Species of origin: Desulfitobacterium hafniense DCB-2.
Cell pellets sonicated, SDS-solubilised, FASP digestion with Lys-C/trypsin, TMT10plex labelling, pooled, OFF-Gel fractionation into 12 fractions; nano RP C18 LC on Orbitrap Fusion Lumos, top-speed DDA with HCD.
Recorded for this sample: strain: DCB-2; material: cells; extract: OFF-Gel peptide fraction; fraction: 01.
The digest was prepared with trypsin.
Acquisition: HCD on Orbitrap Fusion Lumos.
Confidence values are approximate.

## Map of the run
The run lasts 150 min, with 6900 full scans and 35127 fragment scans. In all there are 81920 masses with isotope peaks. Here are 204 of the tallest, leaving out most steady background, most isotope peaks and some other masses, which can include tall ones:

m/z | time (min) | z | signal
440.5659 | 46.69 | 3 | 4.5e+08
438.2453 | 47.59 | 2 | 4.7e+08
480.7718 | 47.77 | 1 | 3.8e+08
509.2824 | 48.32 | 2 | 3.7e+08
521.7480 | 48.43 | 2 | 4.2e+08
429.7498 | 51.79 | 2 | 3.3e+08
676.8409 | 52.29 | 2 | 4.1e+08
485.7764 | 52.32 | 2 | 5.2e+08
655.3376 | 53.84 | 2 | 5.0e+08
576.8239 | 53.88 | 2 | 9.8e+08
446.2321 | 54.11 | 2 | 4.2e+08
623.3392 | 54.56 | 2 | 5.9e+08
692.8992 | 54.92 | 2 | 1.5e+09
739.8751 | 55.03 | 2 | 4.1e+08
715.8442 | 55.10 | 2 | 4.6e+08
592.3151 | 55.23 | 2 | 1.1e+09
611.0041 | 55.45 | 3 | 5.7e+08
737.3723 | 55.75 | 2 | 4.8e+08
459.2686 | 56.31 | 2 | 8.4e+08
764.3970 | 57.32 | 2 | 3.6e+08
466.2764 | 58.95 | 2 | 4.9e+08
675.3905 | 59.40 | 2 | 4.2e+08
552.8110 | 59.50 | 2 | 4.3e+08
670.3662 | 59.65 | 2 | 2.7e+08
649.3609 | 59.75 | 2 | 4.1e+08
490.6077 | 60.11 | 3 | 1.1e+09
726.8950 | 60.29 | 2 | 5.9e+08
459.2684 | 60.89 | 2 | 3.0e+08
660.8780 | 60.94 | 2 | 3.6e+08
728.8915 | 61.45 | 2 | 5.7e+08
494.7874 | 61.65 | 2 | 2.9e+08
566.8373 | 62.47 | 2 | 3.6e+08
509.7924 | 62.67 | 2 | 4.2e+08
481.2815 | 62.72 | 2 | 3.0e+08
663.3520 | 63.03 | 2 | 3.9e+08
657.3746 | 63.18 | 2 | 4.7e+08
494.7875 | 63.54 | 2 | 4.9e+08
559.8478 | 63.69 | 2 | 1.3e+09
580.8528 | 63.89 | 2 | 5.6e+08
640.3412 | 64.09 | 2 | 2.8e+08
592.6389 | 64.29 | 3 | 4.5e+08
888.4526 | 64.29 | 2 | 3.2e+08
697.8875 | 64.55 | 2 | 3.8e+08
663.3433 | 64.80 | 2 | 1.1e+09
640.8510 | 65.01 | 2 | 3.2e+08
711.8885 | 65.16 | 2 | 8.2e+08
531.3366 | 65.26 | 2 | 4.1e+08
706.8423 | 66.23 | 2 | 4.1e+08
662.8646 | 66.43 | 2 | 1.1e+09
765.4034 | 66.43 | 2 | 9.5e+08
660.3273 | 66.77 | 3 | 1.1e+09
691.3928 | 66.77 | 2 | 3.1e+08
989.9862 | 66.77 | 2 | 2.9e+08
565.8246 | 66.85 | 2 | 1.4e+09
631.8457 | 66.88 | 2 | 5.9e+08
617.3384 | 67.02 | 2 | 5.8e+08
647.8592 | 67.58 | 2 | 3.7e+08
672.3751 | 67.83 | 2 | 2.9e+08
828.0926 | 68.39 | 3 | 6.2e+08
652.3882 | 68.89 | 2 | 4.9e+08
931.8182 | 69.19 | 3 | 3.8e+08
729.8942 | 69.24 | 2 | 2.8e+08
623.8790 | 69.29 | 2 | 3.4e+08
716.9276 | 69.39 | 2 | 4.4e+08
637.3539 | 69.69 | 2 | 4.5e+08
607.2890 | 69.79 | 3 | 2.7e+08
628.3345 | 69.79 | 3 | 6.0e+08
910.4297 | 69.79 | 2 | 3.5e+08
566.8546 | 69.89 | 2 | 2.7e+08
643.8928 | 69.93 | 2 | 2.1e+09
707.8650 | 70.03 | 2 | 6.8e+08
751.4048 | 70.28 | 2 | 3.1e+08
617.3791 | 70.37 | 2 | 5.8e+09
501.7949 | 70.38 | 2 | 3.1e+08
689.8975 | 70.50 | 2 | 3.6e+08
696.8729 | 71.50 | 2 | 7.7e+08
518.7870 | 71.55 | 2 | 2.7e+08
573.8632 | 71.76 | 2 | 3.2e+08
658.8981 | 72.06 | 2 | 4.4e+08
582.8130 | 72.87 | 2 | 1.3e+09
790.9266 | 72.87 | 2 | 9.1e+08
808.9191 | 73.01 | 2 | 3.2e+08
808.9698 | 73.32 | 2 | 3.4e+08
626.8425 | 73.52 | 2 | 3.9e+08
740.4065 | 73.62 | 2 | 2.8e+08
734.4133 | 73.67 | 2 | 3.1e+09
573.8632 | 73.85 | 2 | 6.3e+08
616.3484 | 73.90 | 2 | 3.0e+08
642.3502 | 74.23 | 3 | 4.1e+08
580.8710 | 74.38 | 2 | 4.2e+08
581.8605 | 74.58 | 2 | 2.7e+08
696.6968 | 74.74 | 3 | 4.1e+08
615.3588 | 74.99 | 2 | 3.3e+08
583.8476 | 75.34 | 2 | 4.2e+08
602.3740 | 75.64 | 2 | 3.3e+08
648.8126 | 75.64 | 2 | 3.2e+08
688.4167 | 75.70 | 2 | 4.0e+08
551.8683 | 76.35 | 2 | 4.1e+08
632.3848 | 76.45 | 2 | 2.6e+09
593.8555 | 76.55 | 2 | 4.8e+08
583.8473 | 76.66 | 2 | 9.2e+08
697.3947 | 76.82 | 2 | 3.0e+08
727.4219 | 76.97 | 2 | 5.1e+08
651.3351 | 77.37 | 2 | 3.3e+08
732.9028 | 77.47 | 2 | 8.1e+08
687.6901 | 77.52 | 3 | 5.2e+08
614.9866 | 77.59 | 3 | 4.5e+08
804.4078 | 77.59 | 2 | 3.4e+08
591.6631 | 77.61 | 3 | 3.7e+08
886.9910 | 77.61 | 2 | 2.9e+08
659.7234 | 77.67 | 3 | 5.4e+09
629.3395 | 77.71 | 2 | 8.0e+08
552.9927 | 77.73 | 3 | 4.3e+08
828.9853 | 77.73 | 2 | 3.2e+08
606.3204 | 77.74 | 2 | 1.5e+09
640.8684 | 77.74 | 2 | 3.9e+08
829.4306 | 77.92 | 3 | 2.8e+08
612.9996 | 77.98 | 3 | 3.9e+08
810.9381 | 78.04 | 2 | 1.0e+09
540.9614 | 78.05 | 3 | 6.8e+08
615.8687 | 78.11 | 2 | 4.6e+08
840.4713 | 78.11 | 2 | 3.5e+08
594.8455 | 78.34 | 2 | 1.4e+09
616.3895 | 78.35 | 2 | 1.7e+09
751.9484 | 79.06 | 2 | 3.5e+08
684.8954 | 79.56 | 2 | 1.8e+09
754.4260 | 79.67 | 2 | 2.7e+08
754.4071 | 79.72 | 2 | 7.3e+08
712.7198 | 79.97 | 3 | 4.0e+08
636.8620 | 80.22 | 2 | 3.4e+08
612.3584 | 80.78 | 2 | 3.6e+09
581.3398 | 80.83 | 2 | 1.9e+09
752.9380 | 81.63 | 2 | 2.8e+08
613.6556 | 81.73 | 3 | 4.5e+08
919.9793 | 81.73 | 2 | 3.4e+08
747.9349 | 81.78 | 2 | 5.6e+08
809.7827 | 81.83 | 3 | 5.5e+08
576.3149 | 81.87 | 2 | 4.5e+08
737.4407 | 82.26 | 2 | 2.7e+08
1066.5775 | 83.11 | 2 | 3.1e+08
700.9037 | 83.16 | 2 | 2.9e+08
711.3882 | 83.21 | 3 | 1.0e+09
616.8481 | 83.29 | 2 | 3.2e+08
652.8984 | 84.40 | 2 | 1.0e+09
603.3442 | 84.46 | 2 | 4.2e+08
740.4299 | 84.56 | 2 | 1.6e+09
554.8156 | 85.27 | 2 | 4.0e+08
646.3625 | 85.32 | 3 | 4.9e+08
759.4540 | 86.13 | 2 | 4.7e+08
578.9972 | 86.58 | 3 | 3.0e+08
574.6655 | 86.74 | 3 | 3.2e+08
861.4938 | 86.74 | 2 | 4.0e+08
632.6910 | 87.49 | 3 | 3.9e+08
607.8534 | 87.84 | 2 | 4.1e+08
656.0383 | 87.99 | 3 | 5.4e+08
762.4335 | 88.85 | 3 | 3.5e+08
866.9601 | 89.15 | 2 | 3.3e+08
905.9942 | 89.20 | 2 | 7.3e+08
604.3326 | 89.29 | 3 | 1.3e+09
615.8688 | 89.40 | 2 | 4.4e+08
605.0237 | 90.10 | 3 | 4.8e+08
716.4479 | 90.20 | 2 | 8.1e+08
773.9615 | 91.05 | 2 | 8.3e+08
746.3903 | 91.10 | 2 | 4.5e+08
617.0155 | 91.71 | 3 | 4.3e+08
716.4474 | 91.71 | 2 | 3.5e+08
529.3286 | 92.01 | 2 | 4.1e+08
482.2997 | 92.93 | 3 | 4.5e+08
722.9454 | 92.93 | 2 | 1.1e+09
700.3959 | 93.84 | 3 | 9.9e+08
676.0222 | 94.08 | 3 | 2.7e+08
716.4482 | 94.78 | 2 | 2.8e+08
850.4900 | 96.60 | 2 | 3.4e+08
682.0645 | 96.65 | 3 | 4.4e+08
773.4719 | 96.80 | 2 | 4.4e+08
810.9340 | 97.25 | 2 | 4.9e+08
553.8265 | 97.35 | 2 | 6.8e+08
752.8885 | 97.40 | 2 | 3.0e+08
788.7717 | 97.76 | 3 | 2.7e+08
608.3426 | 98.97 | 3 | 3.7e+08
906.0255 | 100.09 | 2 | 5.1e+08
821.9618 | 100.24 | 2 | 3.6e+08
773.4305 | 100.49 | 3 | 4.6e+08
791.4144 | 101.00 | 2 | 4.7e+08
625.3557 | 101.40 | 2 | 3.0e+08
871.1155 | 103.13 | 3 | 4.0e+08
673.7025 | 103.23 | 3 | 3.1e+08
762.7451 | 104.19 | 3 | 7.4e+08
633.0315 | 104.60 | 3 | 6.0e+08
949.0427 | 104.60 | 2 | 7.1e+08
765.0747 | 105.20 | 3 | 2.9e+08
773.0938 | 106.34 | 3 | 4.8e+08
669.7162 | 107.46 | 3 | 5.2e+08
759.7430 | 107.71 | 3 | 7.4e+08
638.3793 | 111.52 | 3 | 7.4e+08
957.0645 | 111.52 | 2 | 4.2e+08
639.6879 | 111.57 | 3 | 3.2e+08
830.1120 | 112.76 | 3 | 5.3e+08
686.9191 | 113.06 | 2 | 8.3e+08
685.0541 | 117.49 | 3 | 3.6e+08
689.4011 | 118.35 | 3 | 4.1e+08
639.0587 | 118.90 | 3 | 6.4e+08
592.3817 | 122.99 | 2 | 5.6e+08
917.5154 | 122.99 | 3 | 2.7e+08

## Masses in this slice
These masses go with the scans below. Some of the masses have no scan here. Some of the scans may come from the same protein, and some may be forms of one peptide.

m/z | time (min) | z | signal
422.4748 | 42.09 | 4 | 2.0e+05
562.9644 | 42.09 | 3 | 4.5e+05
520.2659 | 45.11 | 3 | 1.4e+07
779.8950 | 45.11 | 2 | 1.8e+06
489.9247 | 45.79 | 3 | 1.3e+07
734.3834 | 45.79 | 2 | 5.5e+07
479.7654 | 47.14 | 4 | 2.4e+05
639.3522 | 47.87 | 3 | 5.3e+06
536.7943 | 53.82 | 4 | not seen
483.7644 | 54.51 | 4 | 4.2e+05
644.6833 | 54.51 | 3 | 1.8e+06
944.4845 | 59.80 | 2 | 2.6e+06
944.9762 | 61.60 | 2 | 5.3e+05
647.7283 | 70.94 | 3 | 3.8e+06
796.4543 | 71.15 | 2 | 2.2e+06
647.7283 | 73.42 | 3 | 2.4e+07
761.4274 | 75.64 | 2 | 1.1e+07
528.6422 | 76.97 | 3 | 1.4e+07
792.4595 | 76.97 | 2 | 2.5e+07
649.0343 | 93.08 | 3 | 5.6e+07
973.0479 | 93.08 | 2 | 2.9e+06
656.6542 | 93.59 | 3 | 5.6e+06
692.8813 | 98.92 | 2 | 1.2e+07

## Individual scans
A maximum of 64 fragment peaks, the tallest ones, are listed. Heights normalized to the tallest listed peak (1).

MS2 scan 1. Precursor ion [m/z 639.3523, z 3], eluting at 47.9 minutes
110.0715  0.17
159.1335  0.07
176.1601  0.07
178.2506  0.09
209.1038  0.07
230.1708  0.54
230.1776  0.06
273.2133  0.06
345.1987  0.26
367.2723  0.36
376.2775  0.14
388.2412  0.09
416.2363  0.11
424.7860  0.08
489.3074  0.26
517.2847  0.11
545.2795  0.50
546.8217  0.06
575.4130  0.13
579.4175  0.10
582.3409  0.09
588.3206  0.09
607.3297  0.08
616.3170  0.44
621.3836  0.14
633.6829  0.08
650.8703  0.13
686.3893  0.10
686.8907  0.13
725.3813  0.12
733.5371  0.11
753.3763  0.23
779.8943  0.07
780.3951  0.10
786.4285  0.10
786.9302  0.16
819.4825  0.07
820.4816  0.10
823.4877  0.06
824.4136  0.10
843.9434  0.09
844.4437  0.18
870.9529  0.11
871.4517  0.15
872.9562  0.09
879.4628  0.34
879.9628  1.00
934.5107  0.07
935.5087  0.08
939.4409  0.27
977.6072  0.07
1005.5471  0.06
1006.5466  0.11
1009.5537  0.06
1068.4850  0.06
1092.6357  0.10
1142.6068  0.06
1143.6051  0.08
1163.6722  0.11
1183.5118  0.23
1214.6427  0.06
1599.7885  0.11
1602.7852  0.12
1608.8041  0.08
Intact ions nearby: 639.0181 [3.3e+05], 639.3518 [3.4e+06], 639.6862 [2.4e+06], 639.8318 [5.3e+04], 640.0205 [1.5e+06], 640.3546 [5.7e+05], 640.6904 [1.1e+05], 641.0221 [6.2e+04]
Candidates:
  [+229.1629]-DAEAHADEDK[+229.1629]K[+229.1629] (prob. 99%)
Fragment annotation: 376.2775 y1+, 733.5371 y2+, 367.2723 y2++, 424.7860 y3++, 977.6072 y4+, 489.3074 y4++, 1092.6357 y5+, 546.8217 y5++, 1163.6722 y6+, 582.3409 y6++, 650.8703 y7++, 686.3893 y8++, 786.4285 y10++, 345.1987 b1+, 416.2363 b2+, 545.2795 b3+, 616.3170 b4+, 753.3763 b5+, 824.4136 b6+, 939.4409 b7+, 1068.4850 b8+, 1183.5118 b9+, 388.2412 a2+, 517.2847 a3+, 588.3206 a4+, 725.3813 a5+, 633.6829 precursor-NH3+++, 209.1038 int(AH), 110.0715 imm(H), 230.1708 cleaved tag, 686.8907 y8++ iso1, 786.9302 y10++ iso1

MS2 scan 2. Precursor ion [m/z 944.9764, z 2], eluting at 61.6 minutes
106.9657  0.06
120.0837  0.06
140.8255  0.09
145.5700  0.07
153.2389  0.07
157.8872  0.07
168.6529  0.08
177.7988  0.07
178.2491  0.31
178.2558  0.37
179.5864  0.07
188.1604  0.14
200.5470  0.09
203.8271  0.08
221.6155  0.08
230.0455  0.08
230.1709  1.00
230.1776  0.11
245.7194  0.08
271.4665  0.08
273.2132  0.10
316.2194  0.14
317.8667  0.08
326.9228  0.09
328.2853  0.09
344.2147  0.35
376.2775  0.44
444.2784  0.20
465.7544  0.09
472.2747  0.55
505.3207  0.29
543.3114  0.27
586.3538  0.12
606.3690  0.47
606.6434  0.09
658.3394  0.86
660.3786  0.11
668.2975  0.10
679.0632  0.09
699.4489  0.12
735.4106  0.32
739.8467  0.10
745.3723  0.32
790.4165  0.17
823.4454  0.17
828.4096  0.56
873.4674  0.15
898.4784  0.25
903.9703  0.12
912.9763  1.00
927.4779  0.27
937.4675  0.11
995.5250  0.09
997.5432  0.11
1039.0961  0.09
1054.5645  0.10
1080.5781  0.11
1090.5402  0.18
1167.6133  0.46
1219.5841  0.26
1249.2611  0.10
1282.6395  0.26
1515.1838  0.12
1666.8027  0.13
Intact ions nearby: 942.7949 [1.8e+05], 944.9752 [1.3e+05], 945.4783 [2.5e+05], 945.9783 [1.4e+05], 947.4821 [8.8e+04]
Candidates:
  [+229.1629]-NQADSM[+15.9949]VYQ[+0.9840]TEK[+229.1629] (prob. 99%)
Fragment annotation: 376.2775 y1+, 505.3207 y2+, 606.3690 y3+, 735.4106 y4+, 898.4784 y5+, 997.5432 y6+, 344.2147 b1+, 472.2747 b2+, 543.3114 b3+, 658.3394 b4+, 745.3723 b5+, 1080.5781 y7-CH4SO+, 1167.6133 y8-CH4SO+, 1282.6395 y9-CH4SO+, 828.4096 b6-CH4SO+, 927.4779 b7-CH4SO+, 1090.5402 b8-CH4SO+, 1219.5841 b9-CH4SO+, 316.2194 a1+, 444.2784 a2+, 912.9763 precursor-CH4SO++, 230.1709 cleaved tag

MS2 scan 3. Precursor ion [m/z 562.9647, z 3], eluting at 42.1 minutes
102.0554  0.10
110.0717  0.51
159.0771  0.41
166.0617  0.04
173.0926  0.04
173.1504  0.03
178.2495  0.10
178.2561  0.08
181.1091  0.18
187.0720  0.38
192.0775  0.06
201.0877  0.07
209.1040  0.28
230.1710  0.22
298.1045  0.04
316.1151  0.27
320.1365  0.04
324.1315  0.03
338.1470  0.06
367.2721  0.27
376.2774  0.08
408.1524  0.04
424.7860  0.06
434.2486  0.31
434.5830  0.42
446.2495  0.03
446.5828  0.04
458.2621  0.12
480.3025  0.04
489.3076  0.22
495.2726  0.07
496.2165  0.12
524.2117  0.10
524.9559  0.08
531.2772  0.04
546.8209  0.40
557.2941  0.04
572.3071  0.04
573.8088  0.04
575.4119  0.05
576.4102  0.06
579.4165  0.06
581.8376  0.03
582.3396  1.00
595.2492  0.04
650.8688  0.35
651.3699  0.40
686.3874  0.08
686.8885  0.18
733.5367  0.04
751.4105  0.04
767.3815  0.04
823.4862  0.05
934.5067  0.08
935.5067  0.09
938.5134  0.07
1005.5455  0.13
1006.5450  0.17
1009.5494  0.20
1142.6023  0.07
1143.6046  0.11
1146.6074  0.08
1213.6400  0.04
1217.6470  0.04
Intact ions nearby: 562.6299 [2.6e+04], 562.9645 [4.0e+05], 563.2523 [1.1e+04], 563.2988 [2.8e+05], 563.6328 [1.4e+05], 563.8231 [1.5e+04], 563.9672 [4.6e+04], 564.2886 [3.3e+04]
Against scan 1, the neutral mass is about 229.16 Da lighter. Recurring here: that scan's y2+, y2++, y3++, y4++, y5++, y6++, y7++ and y8++. Shifted by that mass: scan 1's b2+ to 187.0720, b3+ to 316.1151, b5+ to 524.2117, b6+ to 595.2492.
Candidates:
  DAEAHADEDK[+229.1629]K[+229.1629] (prob. 99%)
Fragment annotation: 376.2774 y1+, 733.5367 y2+, 367.2721 y2++, 424.7860 y3++, 489.3076 y4++, 546.8209 y5++, 582.3396 y6++, 650.8688 y7++, 686.3874 y8++, 187.0720 b2+, 316.1151 b3+, 524.2117 b5+, 595.2492 b6+, 480.3025 y4-H2O++, 298.1045 b3-H2O+, 159.0771 a2+, 496.2165 a5+, 557.2941 precursor-NH3+++, 173.0926 int(AE-CO), 181.1091 int(AH-CO), 201.0877 int(AE), 209.1040 int(AH), 320.1365 int(EAH-H2O), 324.1315 int(HAD), 338.1470 int(EAH), 102.0554 imm(E), 110.0717 imm(H), 230.1710 cleaved tag, 651.3699 y7++ iso1

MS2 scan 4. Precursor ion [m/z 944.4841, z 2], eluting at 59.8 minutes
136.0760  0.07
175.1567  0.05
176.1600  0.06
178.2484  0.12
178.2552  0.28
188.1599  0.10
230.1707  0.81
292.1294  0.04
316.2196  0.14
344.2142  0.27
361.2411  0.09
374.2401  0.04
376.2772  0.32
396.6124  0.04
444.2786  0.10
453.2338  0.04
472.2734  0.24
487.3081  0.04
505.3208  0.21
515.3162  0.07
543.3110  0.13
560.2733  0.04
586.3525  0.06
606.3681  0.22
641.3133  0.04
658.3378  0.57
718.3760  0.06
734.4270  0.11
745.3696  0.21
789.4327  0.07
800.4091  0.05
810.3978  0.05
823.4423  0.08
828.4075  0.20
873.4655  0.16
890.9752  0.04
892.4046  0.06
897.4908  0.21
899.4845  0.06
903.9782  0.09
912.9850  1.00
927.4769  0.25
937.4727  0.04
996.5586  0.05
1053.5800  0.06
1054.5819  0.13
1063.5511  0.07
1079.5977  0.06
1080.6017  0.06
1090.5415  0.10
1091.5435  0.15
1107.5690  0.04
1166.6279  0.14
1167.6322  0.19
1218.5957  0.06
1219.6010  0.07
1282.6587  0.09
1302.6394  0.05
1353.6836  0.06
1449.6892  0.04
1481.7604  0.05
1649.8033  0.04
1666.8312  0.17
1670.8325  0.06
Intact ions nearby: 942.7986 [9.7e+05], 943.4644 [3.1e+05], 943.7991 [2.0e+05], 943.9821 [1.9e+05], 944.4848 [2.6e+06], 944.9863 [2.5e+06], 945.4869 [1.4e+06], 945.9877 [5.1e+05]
Against scan 2, the neutral mass is about 0.98 Da lighter. The peaks in common include scan 2's b1+, b2+, b3+, b4+, b5+, y1+, y2+ and y3+. Moved by the same mass: scan 2's y4+ to 734.4270, y5+ to 897.4908, y6+ to 996.5586.
Candidates:
  [+229.1629]-NQADSM[+15.9949]VYQTEK[+229.1629] (prob. 99%)
Fragment annotation: 376.2772 y1+, 505.3208 y2+, 606.3681 y3+, 734.4270 y4+, 897.4908 y5+, 996.5586 y6+, 344.2142 b1+, 472.2734 b2+, 543.3110 b3+, 658.3378 b4+, 745.3696 b5+, 892.4046 b6+, 487.3081 y2-H2O+, 1079.5977 y7-CH4SO+, 1166.6279 y8-CH4SO+, 641.3133 b4-NH3+, 828.4075 b6-CH4SO+, 927.4769 b7-CH4SO+, 1090.5415 b8-CH4SO+, 1218.5957 b9-CH4SO+, 316.2196 a1+, 444.2786 a2+, 515.3162 a3+, 136.0760 imm(Y), 230.1707 cleaved tag, 1080.6017 y7-CH4SO+ iso1, 1167.6322 y8-CH4SO+ iso1, 1219.6010 b9-CH4SO+ iso1

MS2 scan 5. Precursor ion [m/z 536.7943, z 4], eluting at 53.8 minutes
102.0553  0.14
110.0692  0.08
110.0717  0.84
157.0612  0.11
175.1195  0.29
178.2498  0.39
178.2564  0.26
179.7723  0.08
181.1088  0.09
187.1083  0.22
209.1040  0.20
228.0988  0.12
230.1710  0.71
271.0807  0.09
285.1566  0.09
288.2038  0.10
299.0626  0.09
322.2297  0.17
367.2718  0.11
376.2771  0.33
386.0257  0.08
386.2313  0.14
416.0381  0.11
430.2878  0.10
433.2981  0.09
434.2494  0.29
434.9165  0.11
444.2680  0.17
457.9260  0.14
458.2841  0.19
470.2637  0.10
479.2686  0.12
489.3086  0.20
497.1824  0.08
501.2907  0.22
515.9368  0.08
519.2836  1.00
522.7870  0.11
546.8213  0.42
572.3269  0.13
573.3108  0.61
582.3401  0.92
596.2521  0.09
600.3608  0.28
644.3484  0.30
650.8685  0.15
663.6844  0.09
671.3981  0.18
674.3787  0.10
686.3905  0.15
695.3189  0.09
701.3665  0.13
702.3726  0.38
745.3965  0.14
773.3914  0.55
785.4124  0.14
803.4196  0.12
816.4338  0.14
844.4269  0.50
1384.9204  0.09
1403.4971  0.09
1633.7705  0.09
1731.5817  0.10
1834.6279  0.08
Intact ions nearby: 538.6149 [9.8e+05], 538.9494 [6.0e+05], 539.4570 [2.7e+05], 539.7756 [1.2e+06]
Relative to scan 1, the neutral mass is about 228.11 Da heavier. The peaks in common include that scan's y1+, y2++, y4++, y5++, y6++, y7++ and y8++. Shifted by that mass: that scan's b1+ to 573.3108 (b2+ here), b2+ to 644.3484 (b3+ here), b3+ to 773.3914 (b4+ here), b4+ to 844.4269 (b5+ here).
Candidates:
  [+229.1629]-K[+100.0160]DAEAHADEDK[+229.1629]K[+229.1629] (prob. 90%)
Fragment annotation: 376.2771 y1+, 367.2718 y2++, 489.3086 y4++, 546.8213 y5++, 582.3401 y6++, 650.8685 y7++, 434.2494 y7+++, 686.3905 y8++, 457.9260 y8+++, 458.2841 b1+, 573.3108 b2+, 644.3484 b3+, 773.3914 b4+, 844.4269 b5+, 430.2878 a1+, 745.3965 a4+, 816.4338 a5+, 181.1088 int(AH-CO), 209.1040 int(AH), 102.0553 imm(E), 110.0717 imm(H), 230.1710 cleaved tag

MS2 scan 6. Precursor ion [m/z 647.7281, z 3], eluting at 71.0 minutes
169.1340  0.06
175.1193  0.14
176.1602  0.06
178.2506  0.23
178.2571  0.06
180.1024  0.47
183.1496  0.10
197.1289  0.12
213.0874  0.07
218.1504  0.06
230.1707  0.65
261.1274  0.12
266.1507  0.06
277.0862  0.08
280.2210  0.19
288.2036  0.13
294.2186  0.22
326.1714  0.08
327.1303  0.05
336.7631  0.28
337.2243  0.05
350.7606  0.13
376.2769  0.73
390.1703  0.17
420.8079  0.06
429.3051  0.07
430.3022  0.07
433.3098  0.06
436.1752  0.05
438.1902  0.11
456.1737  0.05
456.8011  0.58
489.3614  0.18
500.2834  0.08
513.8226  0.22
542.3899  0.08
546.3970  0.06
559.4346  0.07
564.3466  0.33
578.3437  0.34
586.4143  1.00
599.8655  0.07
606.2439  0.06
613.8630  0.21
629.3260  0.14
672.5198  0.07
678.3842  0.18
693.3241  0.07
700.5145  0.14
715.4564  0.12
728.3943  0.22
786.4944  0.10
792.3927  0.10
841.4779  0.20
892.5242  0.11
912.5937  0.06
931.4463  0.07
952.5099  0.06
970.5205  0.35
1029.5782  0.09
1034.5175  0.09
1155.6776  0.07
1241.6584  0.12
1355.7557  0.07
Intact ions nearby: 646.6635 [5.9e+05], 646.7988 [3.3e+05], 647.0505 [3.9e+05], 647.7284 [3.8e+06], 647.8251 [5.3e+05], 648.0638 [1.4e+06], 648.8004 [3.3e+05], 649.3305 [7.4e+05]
Candidates:
  [+229.1629]-K[+229.1629]IPDNEAEPIK[+229.1629] (prob. 99%)
Fragment annotation: 376.2769 y1+, 489.3614 y2+, 586.4143 y3+, 715.4564 y4+, 786.4944 y5+, 1029.5782 y7+, 1241.6584 y9+, 294.2186 b1++, 700.5145 b2+, 350.7606 b2++, 912.5937 b4+, 456.8011 b4++, 513.8226 b5++, 1155.6776 b6+, 578.3437 b6++, 613.8630 b7++, 1355.7557 b8+, 678.3842 b8++, 559.4346 a1+, 672.5198 a2+, 213.0874 int(PD), 326.1714 int(IPD), 327.1303 int(PDN), 456.1737 int(PDNE), 230.1707 cleaved tag

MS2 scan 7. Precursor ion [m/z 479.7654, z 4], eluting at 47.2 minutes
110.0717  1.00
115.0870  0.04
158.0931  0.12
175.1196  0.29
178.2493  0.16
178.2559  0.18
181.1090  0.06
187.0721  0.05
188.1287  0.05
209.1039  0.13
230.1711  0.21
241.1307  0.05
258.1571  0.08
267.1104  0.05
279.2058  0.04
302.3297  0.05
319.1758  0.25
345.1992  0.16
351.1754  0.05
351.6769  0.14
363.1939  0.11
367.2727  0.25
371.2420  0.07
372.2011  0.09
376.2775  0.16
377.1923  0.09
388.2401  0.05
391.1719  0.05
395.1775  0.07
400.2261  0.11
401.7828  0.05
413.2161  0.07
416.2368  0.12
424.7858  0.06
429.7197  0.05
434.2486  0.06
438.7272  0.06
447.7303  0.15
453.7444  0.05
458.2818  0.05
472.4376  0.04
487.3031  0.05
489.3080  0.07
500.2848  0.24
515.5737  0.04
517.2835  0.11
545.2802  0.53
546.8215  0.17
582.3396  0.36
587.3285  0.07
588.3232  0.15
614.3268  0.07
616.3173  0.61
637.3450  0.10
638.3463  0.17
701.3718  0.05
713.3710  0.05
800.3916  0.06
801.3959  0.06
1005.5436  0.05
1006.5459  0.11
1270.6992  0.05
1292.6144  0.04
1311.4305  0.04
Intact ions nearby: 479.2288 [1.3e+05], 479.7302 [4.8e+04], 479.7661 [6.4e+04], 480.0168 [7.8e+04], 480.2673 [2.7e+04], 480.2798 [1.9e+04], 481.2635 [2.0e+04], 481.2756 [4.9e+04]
Same neutral mass as scan 1, at another charge. Recurring here: scan 1's b3+, b4+, y1+, y2++, y3++, y4++, y5++ and y6++.
Candidates:
  [+229.1629]-DAEAHADEDK[+229.1629]K[+229.1629] (prob. 99%)
Fragment annotation: 376.2775 y1+, 367.2727 y2++, 424.7858 y3++, 489.3080 y4++, 546.8215 y5++, 582.3396 y6++, 434.2486 y7+++, 345.1992 b1+, 416.2368 b2+, 545.2802 b3+, 616.3173 b4+, 377.1923 b5++, 388.2401 a2+, 517.2835 a3+, 588.3232 a4+, 181.1090 int(AH-CO), 187.0721 int(AD), 209.1039 int(AH), 110.0717 imm(H), 230.1711 cleaved tag

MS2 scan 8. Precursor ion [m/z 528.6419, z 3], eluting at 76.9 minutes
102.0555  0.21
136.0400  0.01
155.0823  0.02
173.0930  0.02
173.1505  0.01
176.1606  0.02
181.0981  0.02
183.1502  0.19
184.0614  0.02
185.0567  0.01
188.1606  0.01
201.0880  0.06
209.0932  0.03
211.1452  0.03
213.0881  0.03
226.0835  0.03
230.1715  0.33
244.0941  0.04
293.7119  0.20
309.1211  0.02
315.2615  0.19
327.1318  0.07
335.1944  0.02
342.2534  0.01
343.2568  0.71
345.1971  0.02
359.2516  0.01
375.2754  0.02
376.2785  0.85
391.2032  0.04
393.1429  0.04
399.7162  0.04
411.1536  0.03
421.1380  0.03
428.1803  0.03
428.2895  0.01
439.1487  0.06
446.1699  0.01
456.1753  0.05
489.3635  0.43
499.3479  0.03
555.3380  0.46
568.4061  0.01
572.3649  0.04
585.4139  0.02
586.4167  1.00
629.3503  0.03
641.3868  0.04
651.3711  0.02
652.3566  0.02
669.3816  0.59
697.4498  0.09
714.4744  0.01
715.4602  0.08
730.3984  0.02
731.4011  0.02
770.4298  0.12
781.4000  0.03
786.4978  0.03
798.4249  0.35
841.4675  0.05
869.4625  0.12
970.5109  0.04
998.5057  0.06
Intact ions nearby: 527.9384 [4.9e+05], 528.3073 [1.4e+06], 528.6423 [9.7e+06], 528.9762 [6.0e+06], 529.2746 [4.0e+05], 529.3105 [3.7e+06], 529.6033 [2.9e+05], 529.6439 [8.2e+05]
Compared with scan 6, the neutral mass is about 357.26 Da lighter. Recurring here: that scan's y1+, y2+, y3+, y4+ and y5+. Shifted by that mass: that scan's b2+ to 343.2568 (b1+ here), b4+ to 555.3380 (b3+ here), b6+ to 798.4249 (b5+ here), b8+ to 998.5057 (b7+ here).
Candidates:
  [+229.1629]-IPDNEAEPIK[+229.1629] (prob. 99%)
Fragment annotation: 376.2785 y1+, 489.3635 y2+, 586.4167 y3+, 293.7119 y3++, 715.4602 y4+, 786.4978 y5+, 343.2568 b1+, 555.3380 b3+, 669.3816 b4+, 798.4249 b5+, 869.4625 b6+, 998.5057 b7+, 359.2516 y1-NH3+, 568.4061 y3-H2O+, 697.4498 y4-H2O+, 651.3711 b4-H2O+, 652.3566 b4-NH3+, 781.4000 b5-NH3+, 315.2615 a1+, 641.3868 a4+, 770.4298 a5+, 841.4675 a6+, 970.5109 a7+, 173.0930 int(EA-CO), 183.1502 int(PI-CO), 201.0880 int(EA), 211.1452 int(PI), 213.0881 int(PD), 226.0835 int(NE-H2O), 244.0941 int(NE), 327.1318 int(PDN), 456.1753 int(PDNE), 102.0555 imm(E), 230.1715 cleaved tag

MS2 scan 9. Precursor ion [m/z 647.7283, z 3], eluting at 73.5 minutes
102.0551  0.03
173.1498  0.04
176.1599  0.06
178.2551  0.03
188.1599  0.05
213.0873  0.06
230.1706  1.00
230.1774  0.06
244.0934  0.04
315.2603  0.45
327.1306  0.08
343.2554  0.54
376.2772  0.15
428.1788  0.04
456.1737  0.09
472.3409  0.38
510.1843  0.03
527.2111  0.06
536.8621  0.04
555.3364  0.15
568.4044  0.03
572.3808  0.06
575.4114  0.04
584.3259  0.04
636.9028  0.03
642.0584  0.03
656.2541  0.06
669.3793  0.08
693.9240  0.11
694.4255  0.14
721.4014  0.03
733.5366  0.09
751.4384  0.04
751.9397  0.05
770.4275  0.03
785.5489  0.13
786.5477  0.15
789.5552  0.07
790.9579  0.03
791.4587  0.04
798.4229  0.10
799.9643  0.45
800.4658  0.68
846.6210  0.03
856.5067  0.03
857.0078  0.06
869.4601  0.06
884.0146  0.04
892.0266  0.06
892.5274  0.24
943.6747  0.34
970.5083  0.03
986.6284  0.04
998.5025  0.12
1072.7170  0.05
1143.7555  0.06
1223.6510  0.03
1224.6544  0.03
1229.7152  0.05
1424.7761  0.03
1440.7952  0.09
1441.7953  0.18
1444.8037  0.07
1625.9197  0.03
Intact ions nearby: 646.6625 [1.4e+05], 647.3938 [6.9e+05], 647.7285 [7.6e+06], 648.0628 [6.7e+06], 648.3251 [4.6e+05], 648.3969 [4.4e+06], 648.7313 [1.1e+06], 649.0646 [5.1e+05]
Against scan 8, the neutral mass is about 357.26 Da heavier. The peaks in common include scan 8's b1+, b3+, b4+, b5+, b6+, b7+ and y1+. Moved by the same mass, divided by the ion's charge: scan 8's y2+ to 846.6210 (y3+ here), y3+ to 943.6747 (y4+ here), y3++ to 472.3409 (y4++ here), y4+ to 1072.7170 (y5+ here), y5+ to 1143.7555 (y6+ here).
Candidates:
  [+229.1629]-IPDNEAEPIK[+229.1629]K[+229.1629] (prob. 99%)
Fragment annotation: 376.2772 y1+, 733.5366 y2+, 846.6210 y3+, 943.6747 y4+, 472.3409 y4++, 1072.7170 y5+, 536.8621 y5++, 1143.7555 y6+, 572.3808 y6++, 636.9028 y7++, 693.9240 y8++, 751.4384 y9++, 799.9643 y10++, 343.2554 b1+, 555.3364 b3+, 669.3793 b4+, 798.4229 b5+, 869.4601 b6+, 998.5025 b7+, 790.9579 y10-H2O++, 791.4587 y10-NH3++, 315.2603 a1+, 770.4275 a5+, 970.5083 a7+, 642.0584 precursor-NH3+++, 213.0873 int(PD), 244.0934 int(NE), 327.1306 int(PDN), 456.1737 int(PDNE), 527.2111 int(PDNEA), 568.4044 int(PIK[+229.1629]), 656.2541 int(PDNEAE), 102.0551 imm(E), 230.1706 cleaved tag, 694.4255 y8++ iso1, 751.9397 y9++ iso1, 800.4658 y10++ iso1

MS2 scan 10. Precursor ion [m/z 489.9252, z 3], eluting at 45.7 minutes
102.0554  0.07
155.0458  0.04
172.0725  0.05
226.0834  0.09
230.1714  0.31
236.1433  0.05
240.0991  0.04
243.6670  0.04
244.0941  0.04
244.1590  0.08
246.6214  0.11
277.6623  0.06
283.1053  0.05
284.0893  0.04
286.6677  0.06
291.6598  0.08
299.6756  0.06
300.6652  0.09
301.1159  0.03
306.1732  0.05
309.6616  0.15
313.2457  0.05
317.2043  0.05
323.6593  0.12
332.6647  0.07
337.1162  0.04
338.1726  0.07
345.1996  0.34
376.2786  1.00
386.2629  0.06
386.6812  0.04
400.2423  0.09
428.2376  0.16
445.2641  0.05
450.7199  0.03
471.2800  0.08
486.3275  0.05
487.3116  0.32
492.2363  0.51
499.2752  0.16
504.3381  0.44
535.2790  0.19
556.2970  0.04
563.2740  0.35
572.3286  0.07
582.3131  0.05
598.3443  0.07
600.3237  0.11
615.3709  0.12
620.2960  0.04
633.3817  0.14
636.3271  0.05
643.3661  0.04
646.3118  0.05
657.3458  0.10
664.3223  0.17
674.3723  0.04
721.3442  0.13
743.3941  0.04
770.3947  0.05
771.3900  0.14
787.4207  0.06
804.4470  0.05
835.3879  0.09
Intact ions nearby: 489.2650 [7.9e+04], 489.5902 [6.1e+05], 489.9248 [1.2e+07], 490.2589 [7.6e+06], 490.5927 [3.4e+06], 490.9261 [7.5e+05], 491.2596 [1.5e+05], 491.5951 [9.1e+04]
Candidates:
  [+229.1629]-DM[+15.9949]ATGNEQK[+229.1629] (prob. 99%)
Fragment annotation: 376.2786 y1+, 504.3381 y2+, 633.3817 y3+, 804.4470 y5+, 345.1996 b1+, 492.2363 b2+, 563.2740 b3+, 664.3223 b4+, 721.3442 b5+, 835.3879 b6+, 486.3275 y2-H2O+, 487.3116 y2-NH3+, 244.1590 y2-NH3++, 615.3709 y3-H2O+, 787.4207 y5-NH3+, 428.2376 b2-CH4SO+, 499.2752 b3-CH4SO+, 600.3237 b4-CH4SO+, 646.3118 b4-H2O+, 657.3458 b5-CH4SO+, 771.3900 b6-CH4SO+, 317.2043 a1+, 535.2790 a3+, 636.3271 a4+, 172.0725 int(GN), 226.0834 int(NE-H2O), 244.0941 int(NE), 283.1053 int(GNE-H2O), 301.1159 int(GNE), 102.0554 imm(E), 230.1714 cleaved tag

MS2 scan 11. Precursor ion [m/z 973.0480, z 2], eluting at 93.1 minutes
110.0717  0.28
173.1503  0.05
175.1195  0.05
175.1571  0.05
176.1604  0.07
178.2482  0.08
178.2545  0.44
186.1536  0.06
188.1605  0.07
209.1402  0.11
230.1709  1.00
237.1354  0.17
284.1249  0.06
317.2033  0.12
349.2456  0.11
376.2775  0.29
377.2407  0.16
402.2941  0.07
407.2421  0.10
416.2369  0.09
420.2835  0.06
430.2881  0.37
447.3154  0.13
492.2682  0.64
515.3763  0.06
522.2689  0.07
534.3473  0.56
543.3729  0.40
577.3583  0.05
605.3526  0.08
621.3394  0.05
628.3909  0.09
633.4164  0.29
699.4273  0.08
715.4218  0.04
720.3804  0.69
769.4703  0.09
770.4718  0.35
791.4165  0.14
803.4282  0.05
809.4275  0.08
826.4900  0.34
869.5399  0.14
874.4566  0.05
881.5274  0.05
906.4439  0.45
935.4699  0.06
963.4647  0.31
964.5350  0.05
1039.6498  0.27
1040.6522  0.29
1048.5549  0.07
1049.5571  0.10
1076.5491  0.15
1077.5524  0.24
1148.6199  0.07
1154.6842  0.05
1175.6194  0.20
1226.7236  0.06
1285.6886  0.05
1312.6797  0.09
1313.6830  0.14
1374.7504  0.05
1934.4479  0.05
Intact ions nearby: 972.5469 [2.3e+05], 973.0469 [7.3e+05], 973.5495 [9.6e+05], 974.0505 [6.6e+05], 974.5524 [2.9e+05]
Candidates:
  [+229.1629]-FDIDAN[+0.9840]GIVHVSAK[+229.1629] (prob. 99%)
Fragment annotation: 376.2775 y1+, 447.3154 y2+, 534.3473 y3+, 633.4164 y4+, 770.4718 y5+, 869.5399 y6+, 1039.6498 y8+, 1154.6842 y9+, 377.2407 b1+, 492.2682 b2+, 605.3526 b3+, 720.3804 b4+, 791.4165 b5+, 906.4439 b6+, 963.4647 b7+, 1076.5491 b8+, 1175.6194 b9+, 1312.6797 b10+, 430.2881 y2-NH3+, 349.2456 a1+, 577.3583 a3+, 935.4699 a7+, 1048.5549 a8+, 964.5350 precursor-NH3++, 209.1402 int(VH-CO), 237.1354 int(VH), 407.2421 int(GIVH), 110.0717 imm(H), 230.1709 cleaved tag, 1040.6522 y8+ iso1, 1313.6830 b10+ iso1

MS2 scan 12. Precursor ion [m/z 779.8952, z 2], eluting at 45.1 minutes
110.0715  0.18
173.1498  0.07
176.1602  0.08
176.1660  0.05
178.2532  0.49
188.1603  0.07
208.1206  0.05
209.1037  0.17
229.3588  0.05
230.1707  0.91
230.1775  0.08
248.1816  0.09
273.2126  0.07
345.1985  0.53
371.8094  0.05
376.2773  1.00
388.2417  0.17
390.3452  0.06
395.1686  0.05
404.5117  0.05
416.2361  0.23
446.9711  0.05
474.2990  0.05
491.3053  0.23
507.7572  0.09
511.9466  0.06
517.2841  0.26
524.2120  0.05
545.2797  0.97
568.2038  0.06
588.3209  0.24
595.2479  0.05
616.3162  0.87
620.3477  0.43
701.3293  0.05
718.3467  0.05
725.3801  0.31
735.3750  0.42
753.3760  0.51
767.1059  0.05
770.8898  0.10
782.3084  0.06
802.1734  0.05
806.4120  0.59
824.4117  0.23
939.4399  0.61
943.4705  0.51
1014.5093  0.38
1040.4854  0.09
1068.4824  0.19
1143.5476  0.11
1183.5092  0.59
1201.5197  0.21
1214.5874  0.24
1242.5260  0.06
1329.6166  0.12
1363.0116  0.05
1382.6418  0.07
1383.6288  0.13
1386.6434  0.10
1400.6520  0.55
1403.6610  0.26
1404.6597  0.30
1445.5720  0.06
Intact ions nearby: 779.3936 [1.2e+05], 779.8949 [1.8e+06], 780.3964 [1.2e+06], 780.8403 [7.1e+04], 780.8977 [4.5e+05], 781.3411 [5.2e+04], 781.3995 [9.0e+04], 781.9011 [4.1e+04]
Compared with scan 7, this peptide measures about 357.26 Da lighter. The peaks in common include scan 7's b1+, b2+, b3+, b4+ and y1+.
Candidates:
  [+229.1629]-DAEAHADEDK[+229.1629] (prob. 99%)
Fragment annotation: 376.2773 y1+, 491.3053 y2+, 620.3477 y3+, 735.3750 y4+, 806.4120 y5+, 943.4705 y6+, 1014.5093 y7+, 507.7572 y7++, 1143.5476 y8+, 1214.5874 y9+, 345.1985 b1+, 416.2361 b2+, 545.2797 b3+, 616.3162 b4+, 753.3760 b5+, 824.4117 b6+, 939.4399 b7+, 1068.4824 b8+, 1183.5092 b9+, 718.3467 y4-NH3+, 388.2417 a2+, 517.2841 a3+, 588.3209 a4+, 725.3801 a5+, 1040.4854 a8+, 770.8898 precursor-H2O++, 209.1037 int(AH), 395.1686 int(AHAD), 110.0715 imm(H), 230.1707 cleaved tag

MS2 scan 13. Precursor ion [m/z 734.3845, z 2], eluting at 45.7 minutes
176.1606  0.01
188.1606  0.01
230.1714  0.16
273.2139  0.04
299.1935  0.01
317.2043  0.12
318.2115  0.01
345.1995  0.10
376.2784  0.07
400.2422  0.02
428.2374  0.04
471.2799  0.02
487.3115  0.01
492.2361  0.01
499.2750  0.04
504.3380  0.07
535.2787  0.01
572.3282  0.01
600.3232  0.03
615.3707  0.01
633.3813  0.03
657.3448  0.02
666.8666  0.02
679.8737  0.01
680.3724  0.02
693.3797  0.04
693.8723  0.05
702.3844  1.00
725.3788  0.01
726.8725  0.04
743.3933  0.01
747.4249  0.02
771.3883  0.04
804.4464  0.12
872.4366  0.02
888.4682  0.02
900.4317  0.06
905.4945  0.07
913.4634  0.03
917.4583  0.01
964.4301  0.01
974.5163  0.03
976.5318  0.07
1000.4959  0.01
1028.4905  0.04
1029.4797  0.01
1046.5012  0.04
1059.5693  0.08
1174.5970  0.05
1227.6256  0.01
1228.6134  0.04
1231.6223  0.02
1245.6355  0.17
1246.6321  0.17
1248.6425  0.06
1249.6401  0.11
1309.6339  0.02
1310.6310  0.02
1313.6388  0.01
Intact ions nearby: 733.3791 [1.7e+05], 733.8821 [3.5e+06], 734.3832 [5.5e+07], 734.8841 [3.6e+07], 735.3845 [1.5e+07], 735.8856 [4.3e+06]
Same neutral mass as scan 10, at another charge and at about the same time. The peaks in common include scan 10's b1+, b2+, y1+, y2+, y3+ and y5+.
Candidates:
  [+229.1629]-DM[+15.9949]ATGNEQK[+229.1629] (prob. 99%)
Fragment annotation: 376.2784 y1+, 504.3380 y2+, 633.3813 y3+, 747.4249 y4+, 804.4464 y5+, 905.4945 y6+, 976.5318 y7+, 345.1995 b1+, 492.2361 b2+, 964.4301 b7+, 487.3115 y2-NH3+, 615.3707 y3-H2O+, 888.4682 y6-NH3+, 1059.5693 y8-CH4SO+, 428.2374 b2-CH4SO+, 499.2750 b3-CH4SO+, 600.3232 b4-CH4SO+, 657.3448 b5-CH4SO+, 771.3883 b6-CH4SO+, 900.4317 b7-CH4SO+, 1028.4905 b8-CH4SO+, 317.2043 a1+, 535.2787 a3+, 702.3844 precursor-CH4SO++, 725.3788 precursor-H2O++, 230.1714 cleaved tag

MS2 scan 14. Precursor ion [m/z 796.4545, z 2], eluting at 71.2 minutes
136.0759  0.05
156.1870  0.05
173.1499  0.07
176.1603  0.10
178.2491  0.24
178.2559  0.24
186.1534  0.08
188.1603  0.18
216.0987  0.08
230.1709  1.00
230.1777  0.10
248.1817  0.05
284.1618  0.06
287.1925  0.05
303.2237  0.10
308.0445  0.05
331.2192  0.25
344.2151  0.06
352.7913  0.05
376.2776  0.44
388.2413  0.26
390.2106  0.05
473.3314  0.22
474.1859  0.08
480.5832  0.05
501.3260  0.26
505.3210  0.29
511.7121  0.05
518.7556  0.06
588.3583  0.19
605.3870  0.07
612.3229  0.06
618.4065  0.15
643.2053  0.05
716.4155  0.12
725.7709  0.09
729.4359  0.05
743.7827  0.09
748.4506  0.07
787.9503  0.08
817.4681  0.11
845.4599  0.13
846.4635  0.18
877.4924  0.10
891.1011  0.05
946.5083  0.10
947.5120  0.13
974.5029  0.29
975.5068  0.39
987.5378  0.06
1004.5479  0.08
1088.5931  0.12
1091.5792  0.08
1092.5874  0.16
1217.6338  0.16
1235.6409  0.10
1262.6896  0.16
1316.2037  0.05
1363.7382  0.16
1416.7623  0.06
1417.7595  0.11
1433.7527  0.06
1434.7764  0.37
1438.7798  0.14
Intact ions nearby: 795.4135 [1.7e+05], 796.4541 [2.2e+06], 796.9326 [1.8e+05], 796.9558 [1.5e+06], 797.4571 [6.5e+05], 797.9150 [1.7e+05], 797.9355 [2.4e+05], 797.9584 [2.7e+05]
Candidates:
  [+229.1629]-TGLSQEEIEK[+229.1629] (prob. 99%)
Fragment annotation: 376.2776 y1+, 505.3210 y2+, 618.4065 y3+, 1004.5479 y6+, 1091.5792 y7+, 331.2192 b1+, 388.2413 b2+, 501.3260 b3+, 588.3583 b4+, 716.4155 b5+, 845.4599 b6+, 974.5029 b7+, 729.4359 y4-H2O+, 303.2237 a1+, 473.3314 a3+, 817.4681 a6+, 946.5083 a7+, 474.1859 int(SQEE), 230.1709 cleaved tag

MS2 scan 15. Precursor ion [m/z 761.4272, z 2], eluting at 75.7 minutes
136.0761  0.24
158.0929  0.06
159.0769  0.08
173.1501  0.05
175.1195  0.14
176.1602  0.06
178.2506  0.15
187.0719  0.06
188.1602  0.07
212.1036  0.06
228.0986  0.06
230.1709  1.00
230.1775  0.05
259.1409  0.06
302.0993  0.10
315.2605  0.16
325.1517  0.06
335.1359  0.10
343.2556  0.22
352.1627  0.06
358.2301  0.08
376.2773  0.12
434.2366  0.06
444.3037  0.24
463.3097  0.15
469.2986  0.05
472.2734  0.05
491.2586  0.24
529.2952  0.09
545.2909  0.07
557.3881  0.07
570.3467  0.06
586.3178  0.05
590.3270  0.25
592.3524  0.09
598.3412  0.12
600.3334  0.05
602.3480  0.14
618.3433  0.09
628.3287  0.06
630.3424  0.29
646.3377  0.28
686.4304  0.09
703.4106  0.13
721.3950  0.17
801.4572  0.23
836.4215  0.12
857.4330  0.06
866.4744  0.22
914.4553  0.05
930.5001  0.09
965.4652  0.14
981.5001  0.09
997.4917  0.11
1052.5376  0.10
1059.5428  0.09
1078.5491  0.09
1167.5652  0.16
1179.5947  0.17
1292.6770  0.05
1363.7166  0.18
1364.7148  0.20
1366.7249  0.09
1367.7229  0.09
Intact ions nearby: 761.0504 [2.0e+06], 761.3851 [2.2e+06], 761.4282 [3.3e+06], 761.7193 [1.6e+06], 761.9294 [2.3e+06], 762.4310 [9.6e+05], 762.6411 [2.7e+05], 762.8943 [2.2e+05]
Candidates:
  [+229.1629]-LTIEDEESK[+229.1629] (prob. 99%)
Fragment annotation: 376.2773 y1+, 463.3097 y2+, 592.3524 y3+, 721.3950 y4+, 836.4215 y5+, 965.4652 y6+, 1078.5491 y7+, 1179.5947 y8+, 343.2556 b1+, 444.3037 b2+, 557.3881 b3+, 686.4304 b4+, 801.4572 b5+, 930.5001 b6+, 1059.5428 b7+, 315.2605 a1+, 230.1709 cleaved tag

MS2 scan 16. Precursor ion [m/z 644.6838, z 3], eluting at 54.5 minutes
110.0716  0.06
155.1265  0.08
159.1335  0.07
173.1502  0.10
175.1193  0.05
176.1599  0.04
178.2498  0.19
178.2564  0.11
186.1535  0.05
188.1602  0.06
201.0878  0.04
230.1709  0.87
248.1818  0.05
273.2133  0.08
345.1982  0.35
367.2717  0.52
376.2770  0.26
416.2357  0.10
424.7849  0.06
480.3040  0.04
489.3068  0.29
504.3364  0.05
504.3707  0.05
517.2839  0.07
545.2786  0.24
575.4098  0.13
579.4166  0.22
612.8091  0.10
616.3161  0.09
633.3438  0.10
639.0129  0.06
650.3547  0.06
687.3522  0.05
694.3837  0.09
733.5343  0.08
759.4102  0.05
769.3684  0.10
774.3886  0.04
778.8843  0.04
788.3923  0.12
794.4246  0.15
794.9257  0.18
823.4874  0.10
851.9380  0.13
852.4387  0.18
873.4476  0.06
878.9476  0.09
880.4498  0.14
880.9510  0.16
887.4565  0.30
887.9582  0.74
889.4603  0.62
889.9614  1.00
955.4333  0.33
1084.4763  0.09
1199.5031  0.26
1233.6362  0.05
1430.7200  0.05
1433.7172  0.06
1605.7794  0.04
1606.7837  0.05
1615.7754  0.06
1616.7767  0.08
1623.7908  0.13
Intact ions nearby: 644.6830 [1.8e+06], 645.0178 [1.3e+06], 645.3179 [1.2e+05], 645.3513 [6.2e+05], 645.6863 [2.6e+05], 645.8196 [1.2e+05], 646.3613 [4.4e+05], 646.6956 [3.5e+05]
Compared with scan 1, the neutral mass is about 15.99 Da heavier. Recurring here: scan 1's b2+, b3+, b4+, y1+, y2+, y2++, y3++ and y4++. Shifted by that mass, divided by the ion's charge: that scan's b5+ to 769.3684, b7+ to 955.4333, b8+ to 1084.4763, b9+ to 1199.5031, y8++ to 694.3837.
Candidates:
  [+229.1629]-DAEAH[+15.9949]ADEDK[+229.1629]K[+229.1629] (prob. 90%)
Fragment annotation: 376.2770 y1+, 733.5343 y2+, 367.2717 y2++, 424.7849 y3++, 489.3068 y4++, 694.3837 y8++, 794.4246 y10++, 345.1982 b1+, 416.2357 b2+, 545.2786 b3+, 616.3161 b4+, 769.3684 b5+, 955.4333 b7+, 1084.4763 b8+, 1199.5031 b9+, 778.8843 b10++, 480.3040 y4-H2O++, 650.3547 y7-NH3++, 517.2839 a3+, 639.0129 precursor-NH3+++, 110.0716 imm(H), 230.1709 cleaved tag, 794.9257 y10++ iso1

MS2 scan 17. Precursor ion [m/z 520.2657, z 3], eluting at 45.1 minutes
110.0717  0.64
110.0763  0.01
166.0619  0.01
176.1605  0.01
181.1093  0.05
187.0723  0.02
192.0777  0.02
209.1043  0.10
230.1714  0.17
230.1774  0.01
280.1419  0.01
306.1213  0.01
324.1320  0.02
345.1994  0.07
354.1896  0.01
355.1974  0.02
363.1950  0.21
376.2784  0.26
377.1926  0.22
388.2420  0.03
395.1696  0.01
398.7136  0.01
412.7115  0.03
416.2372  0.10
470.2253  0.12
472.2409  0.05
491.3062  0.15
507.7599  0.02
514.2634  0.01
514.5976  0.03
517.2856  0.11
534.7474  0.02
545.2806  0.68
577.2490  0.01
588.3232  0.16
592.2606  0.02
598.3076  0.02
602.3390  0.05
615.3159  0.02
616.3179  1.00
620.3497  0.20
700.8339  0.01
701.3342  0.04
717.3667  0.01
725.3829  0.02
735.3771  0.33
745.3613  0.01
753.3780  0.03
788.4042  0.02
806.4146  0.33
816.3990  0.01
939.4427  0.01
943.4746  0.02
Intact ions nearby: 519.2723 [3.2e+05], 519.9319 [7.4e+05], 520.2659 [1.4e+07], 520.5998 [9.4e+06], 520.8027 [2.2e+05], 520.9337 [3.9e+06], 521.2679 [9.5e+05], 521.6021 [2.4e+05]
Same neutral mass as scan 12, in a different charge state and at about the same time. Recurring here: scan 12's b7+, y1+, y2+, y3+, y4+, y5+, y6+ and y7++.
Candidates:
  [+229.1629]-DAEAHADEDK[+229.1629] (prob. 99%)
Fragment annotation: 376.2784 y1+, 491.3062 y2+, 620.3497 y3+, 735.3771 y4+, 806.4146 y5+, 943.4746 y6+, 472.2409 y6++, 507.7599 y7++, 345.1994 b1+, 416.2372 b2+, 545.2806 b3+, 616.3179 b4+, 753.3780 b5+, 377.1926 b5++, 412.7115 b6++, 939.4427 b7+, 470.2253 b7++, 534.7474 b8++, 592.2606 b9++, 602.3390 y3-H2O+, 717.3667 y4-H2O+, 788.4042 y5-H2O+, 598.3076 b4-H2O+, 388.2420 a2+, 517.2856 a3+, 588.3232 a4+, 725.3829 a5+, 514.2634 precursor-H2O+++, 181.1093 int(AH-CO), 187.0723 int(AD), 209.1043 int(AH), 280.1419 int(AHA), 324.1320 int(HAD), 395.1696 int(AHAD), 110.0717 imm(H), 230.1714 cleaved tag

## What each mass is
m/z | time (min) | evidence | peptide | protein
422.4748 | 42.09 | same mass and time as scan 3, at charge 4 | DAEAHADEDK[+229.1629]K[+229.1629] | dnaK
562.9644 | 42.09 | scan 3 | DAEAHADEDK[+229.1629]K[+229.1629] | dnaK
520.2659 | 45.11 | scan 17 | [+229.1629]-DAEAHADEDK[+229.1629] | dnaK
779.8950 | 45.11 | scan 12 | [+229.1629]-DAEAHADEDK[+229.1629] | dnaK
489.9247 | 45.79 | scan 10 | [+229.1629]-DM[+15.9949]ATGNEQK[+229.1629] | dnaK
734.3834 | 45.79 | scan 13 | [+229.1629]-DM[+15.9949]ATGNEQK[+229.1629] | dnaK
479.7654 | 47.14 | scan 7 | [+229.1629]-DAEAHADEDK[+229.1629]K[+229.1629] | dnaK
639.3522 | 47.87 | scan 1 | [+229.1629]-DAEAHADEDK[+229.1629]K[+229.1629] | dnaK
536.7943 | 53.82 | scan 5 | [+229.1629]-K[+100.0160]DAEAHADEDK[+229.1629]K[+229.1629] | dnaK
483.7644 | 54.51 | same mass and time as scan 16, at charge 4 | [+229.1629]-DAEAH[+15.9949]ADEDK[+229.1629]K[+229.1629] | dnaK
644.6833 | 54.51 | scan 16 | [+229.1629]-DAEAH[+15.9949]ADEDK[+229.1629]K[+229.1629] | dnaK
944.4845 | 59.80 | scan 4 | [+229.1629]-NQADSM[+15.9949]VYQTEK[+229.1629] | dnaK
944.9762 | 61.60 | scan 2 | [+229.1629]-NQADSM[+15.9949]VYQ[+0.9840]TEK[+229.1629] | dnaK
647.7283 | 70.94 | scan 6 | [+229.1629]-K[+229.1629]IPDNEAEPIK[+229.1629] | dnaK
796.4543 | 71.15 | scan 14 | [+229.1629]-TGLSQEEIEK[+229.1629] | dnaK
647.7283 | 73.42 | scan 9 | [+229.1629]-IPDNEAEPIK[+229.1629]K[+229.1629] | dnaK
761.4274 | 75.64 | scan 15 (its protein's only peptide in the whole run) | [+229.1629]-LTIEDEESK[+229.1629] | Helix-turn-helix domain protein (B8FZ44) (rests on one peptide)
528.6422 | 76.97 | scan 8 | [+229.1629]-IPDNEAEPIK[+229.1629] | dnaK
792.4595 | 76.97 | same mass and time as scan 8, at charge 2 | [+229.1629]-IPDNEAEPIK[+229.1629] | dnaK
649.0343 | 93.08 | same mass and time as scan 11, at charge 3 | [+229.1629]-FDIDAN[+0.9840]GIVHVSAK[+229.1629] | dnaK
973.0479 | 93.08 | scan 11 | [+229.1629]-FDIDAN[+0.9840]GIVHVSAK[+229.1629] | dnaK
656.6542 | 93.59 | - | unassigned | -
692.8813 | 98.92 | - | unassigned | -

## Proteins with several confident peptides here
- Scans 1, 2, 3, 4, 5, 6, 7, 8, 9, 10, 11, 12, 13, 14, 16 and 17: 10 peptides of Chaperone protein DnaK (dnaK, B8FUN4). These scans cover residues 447-469, 476-485, 488-499, 508-519 and 527-538 of its 614 residues.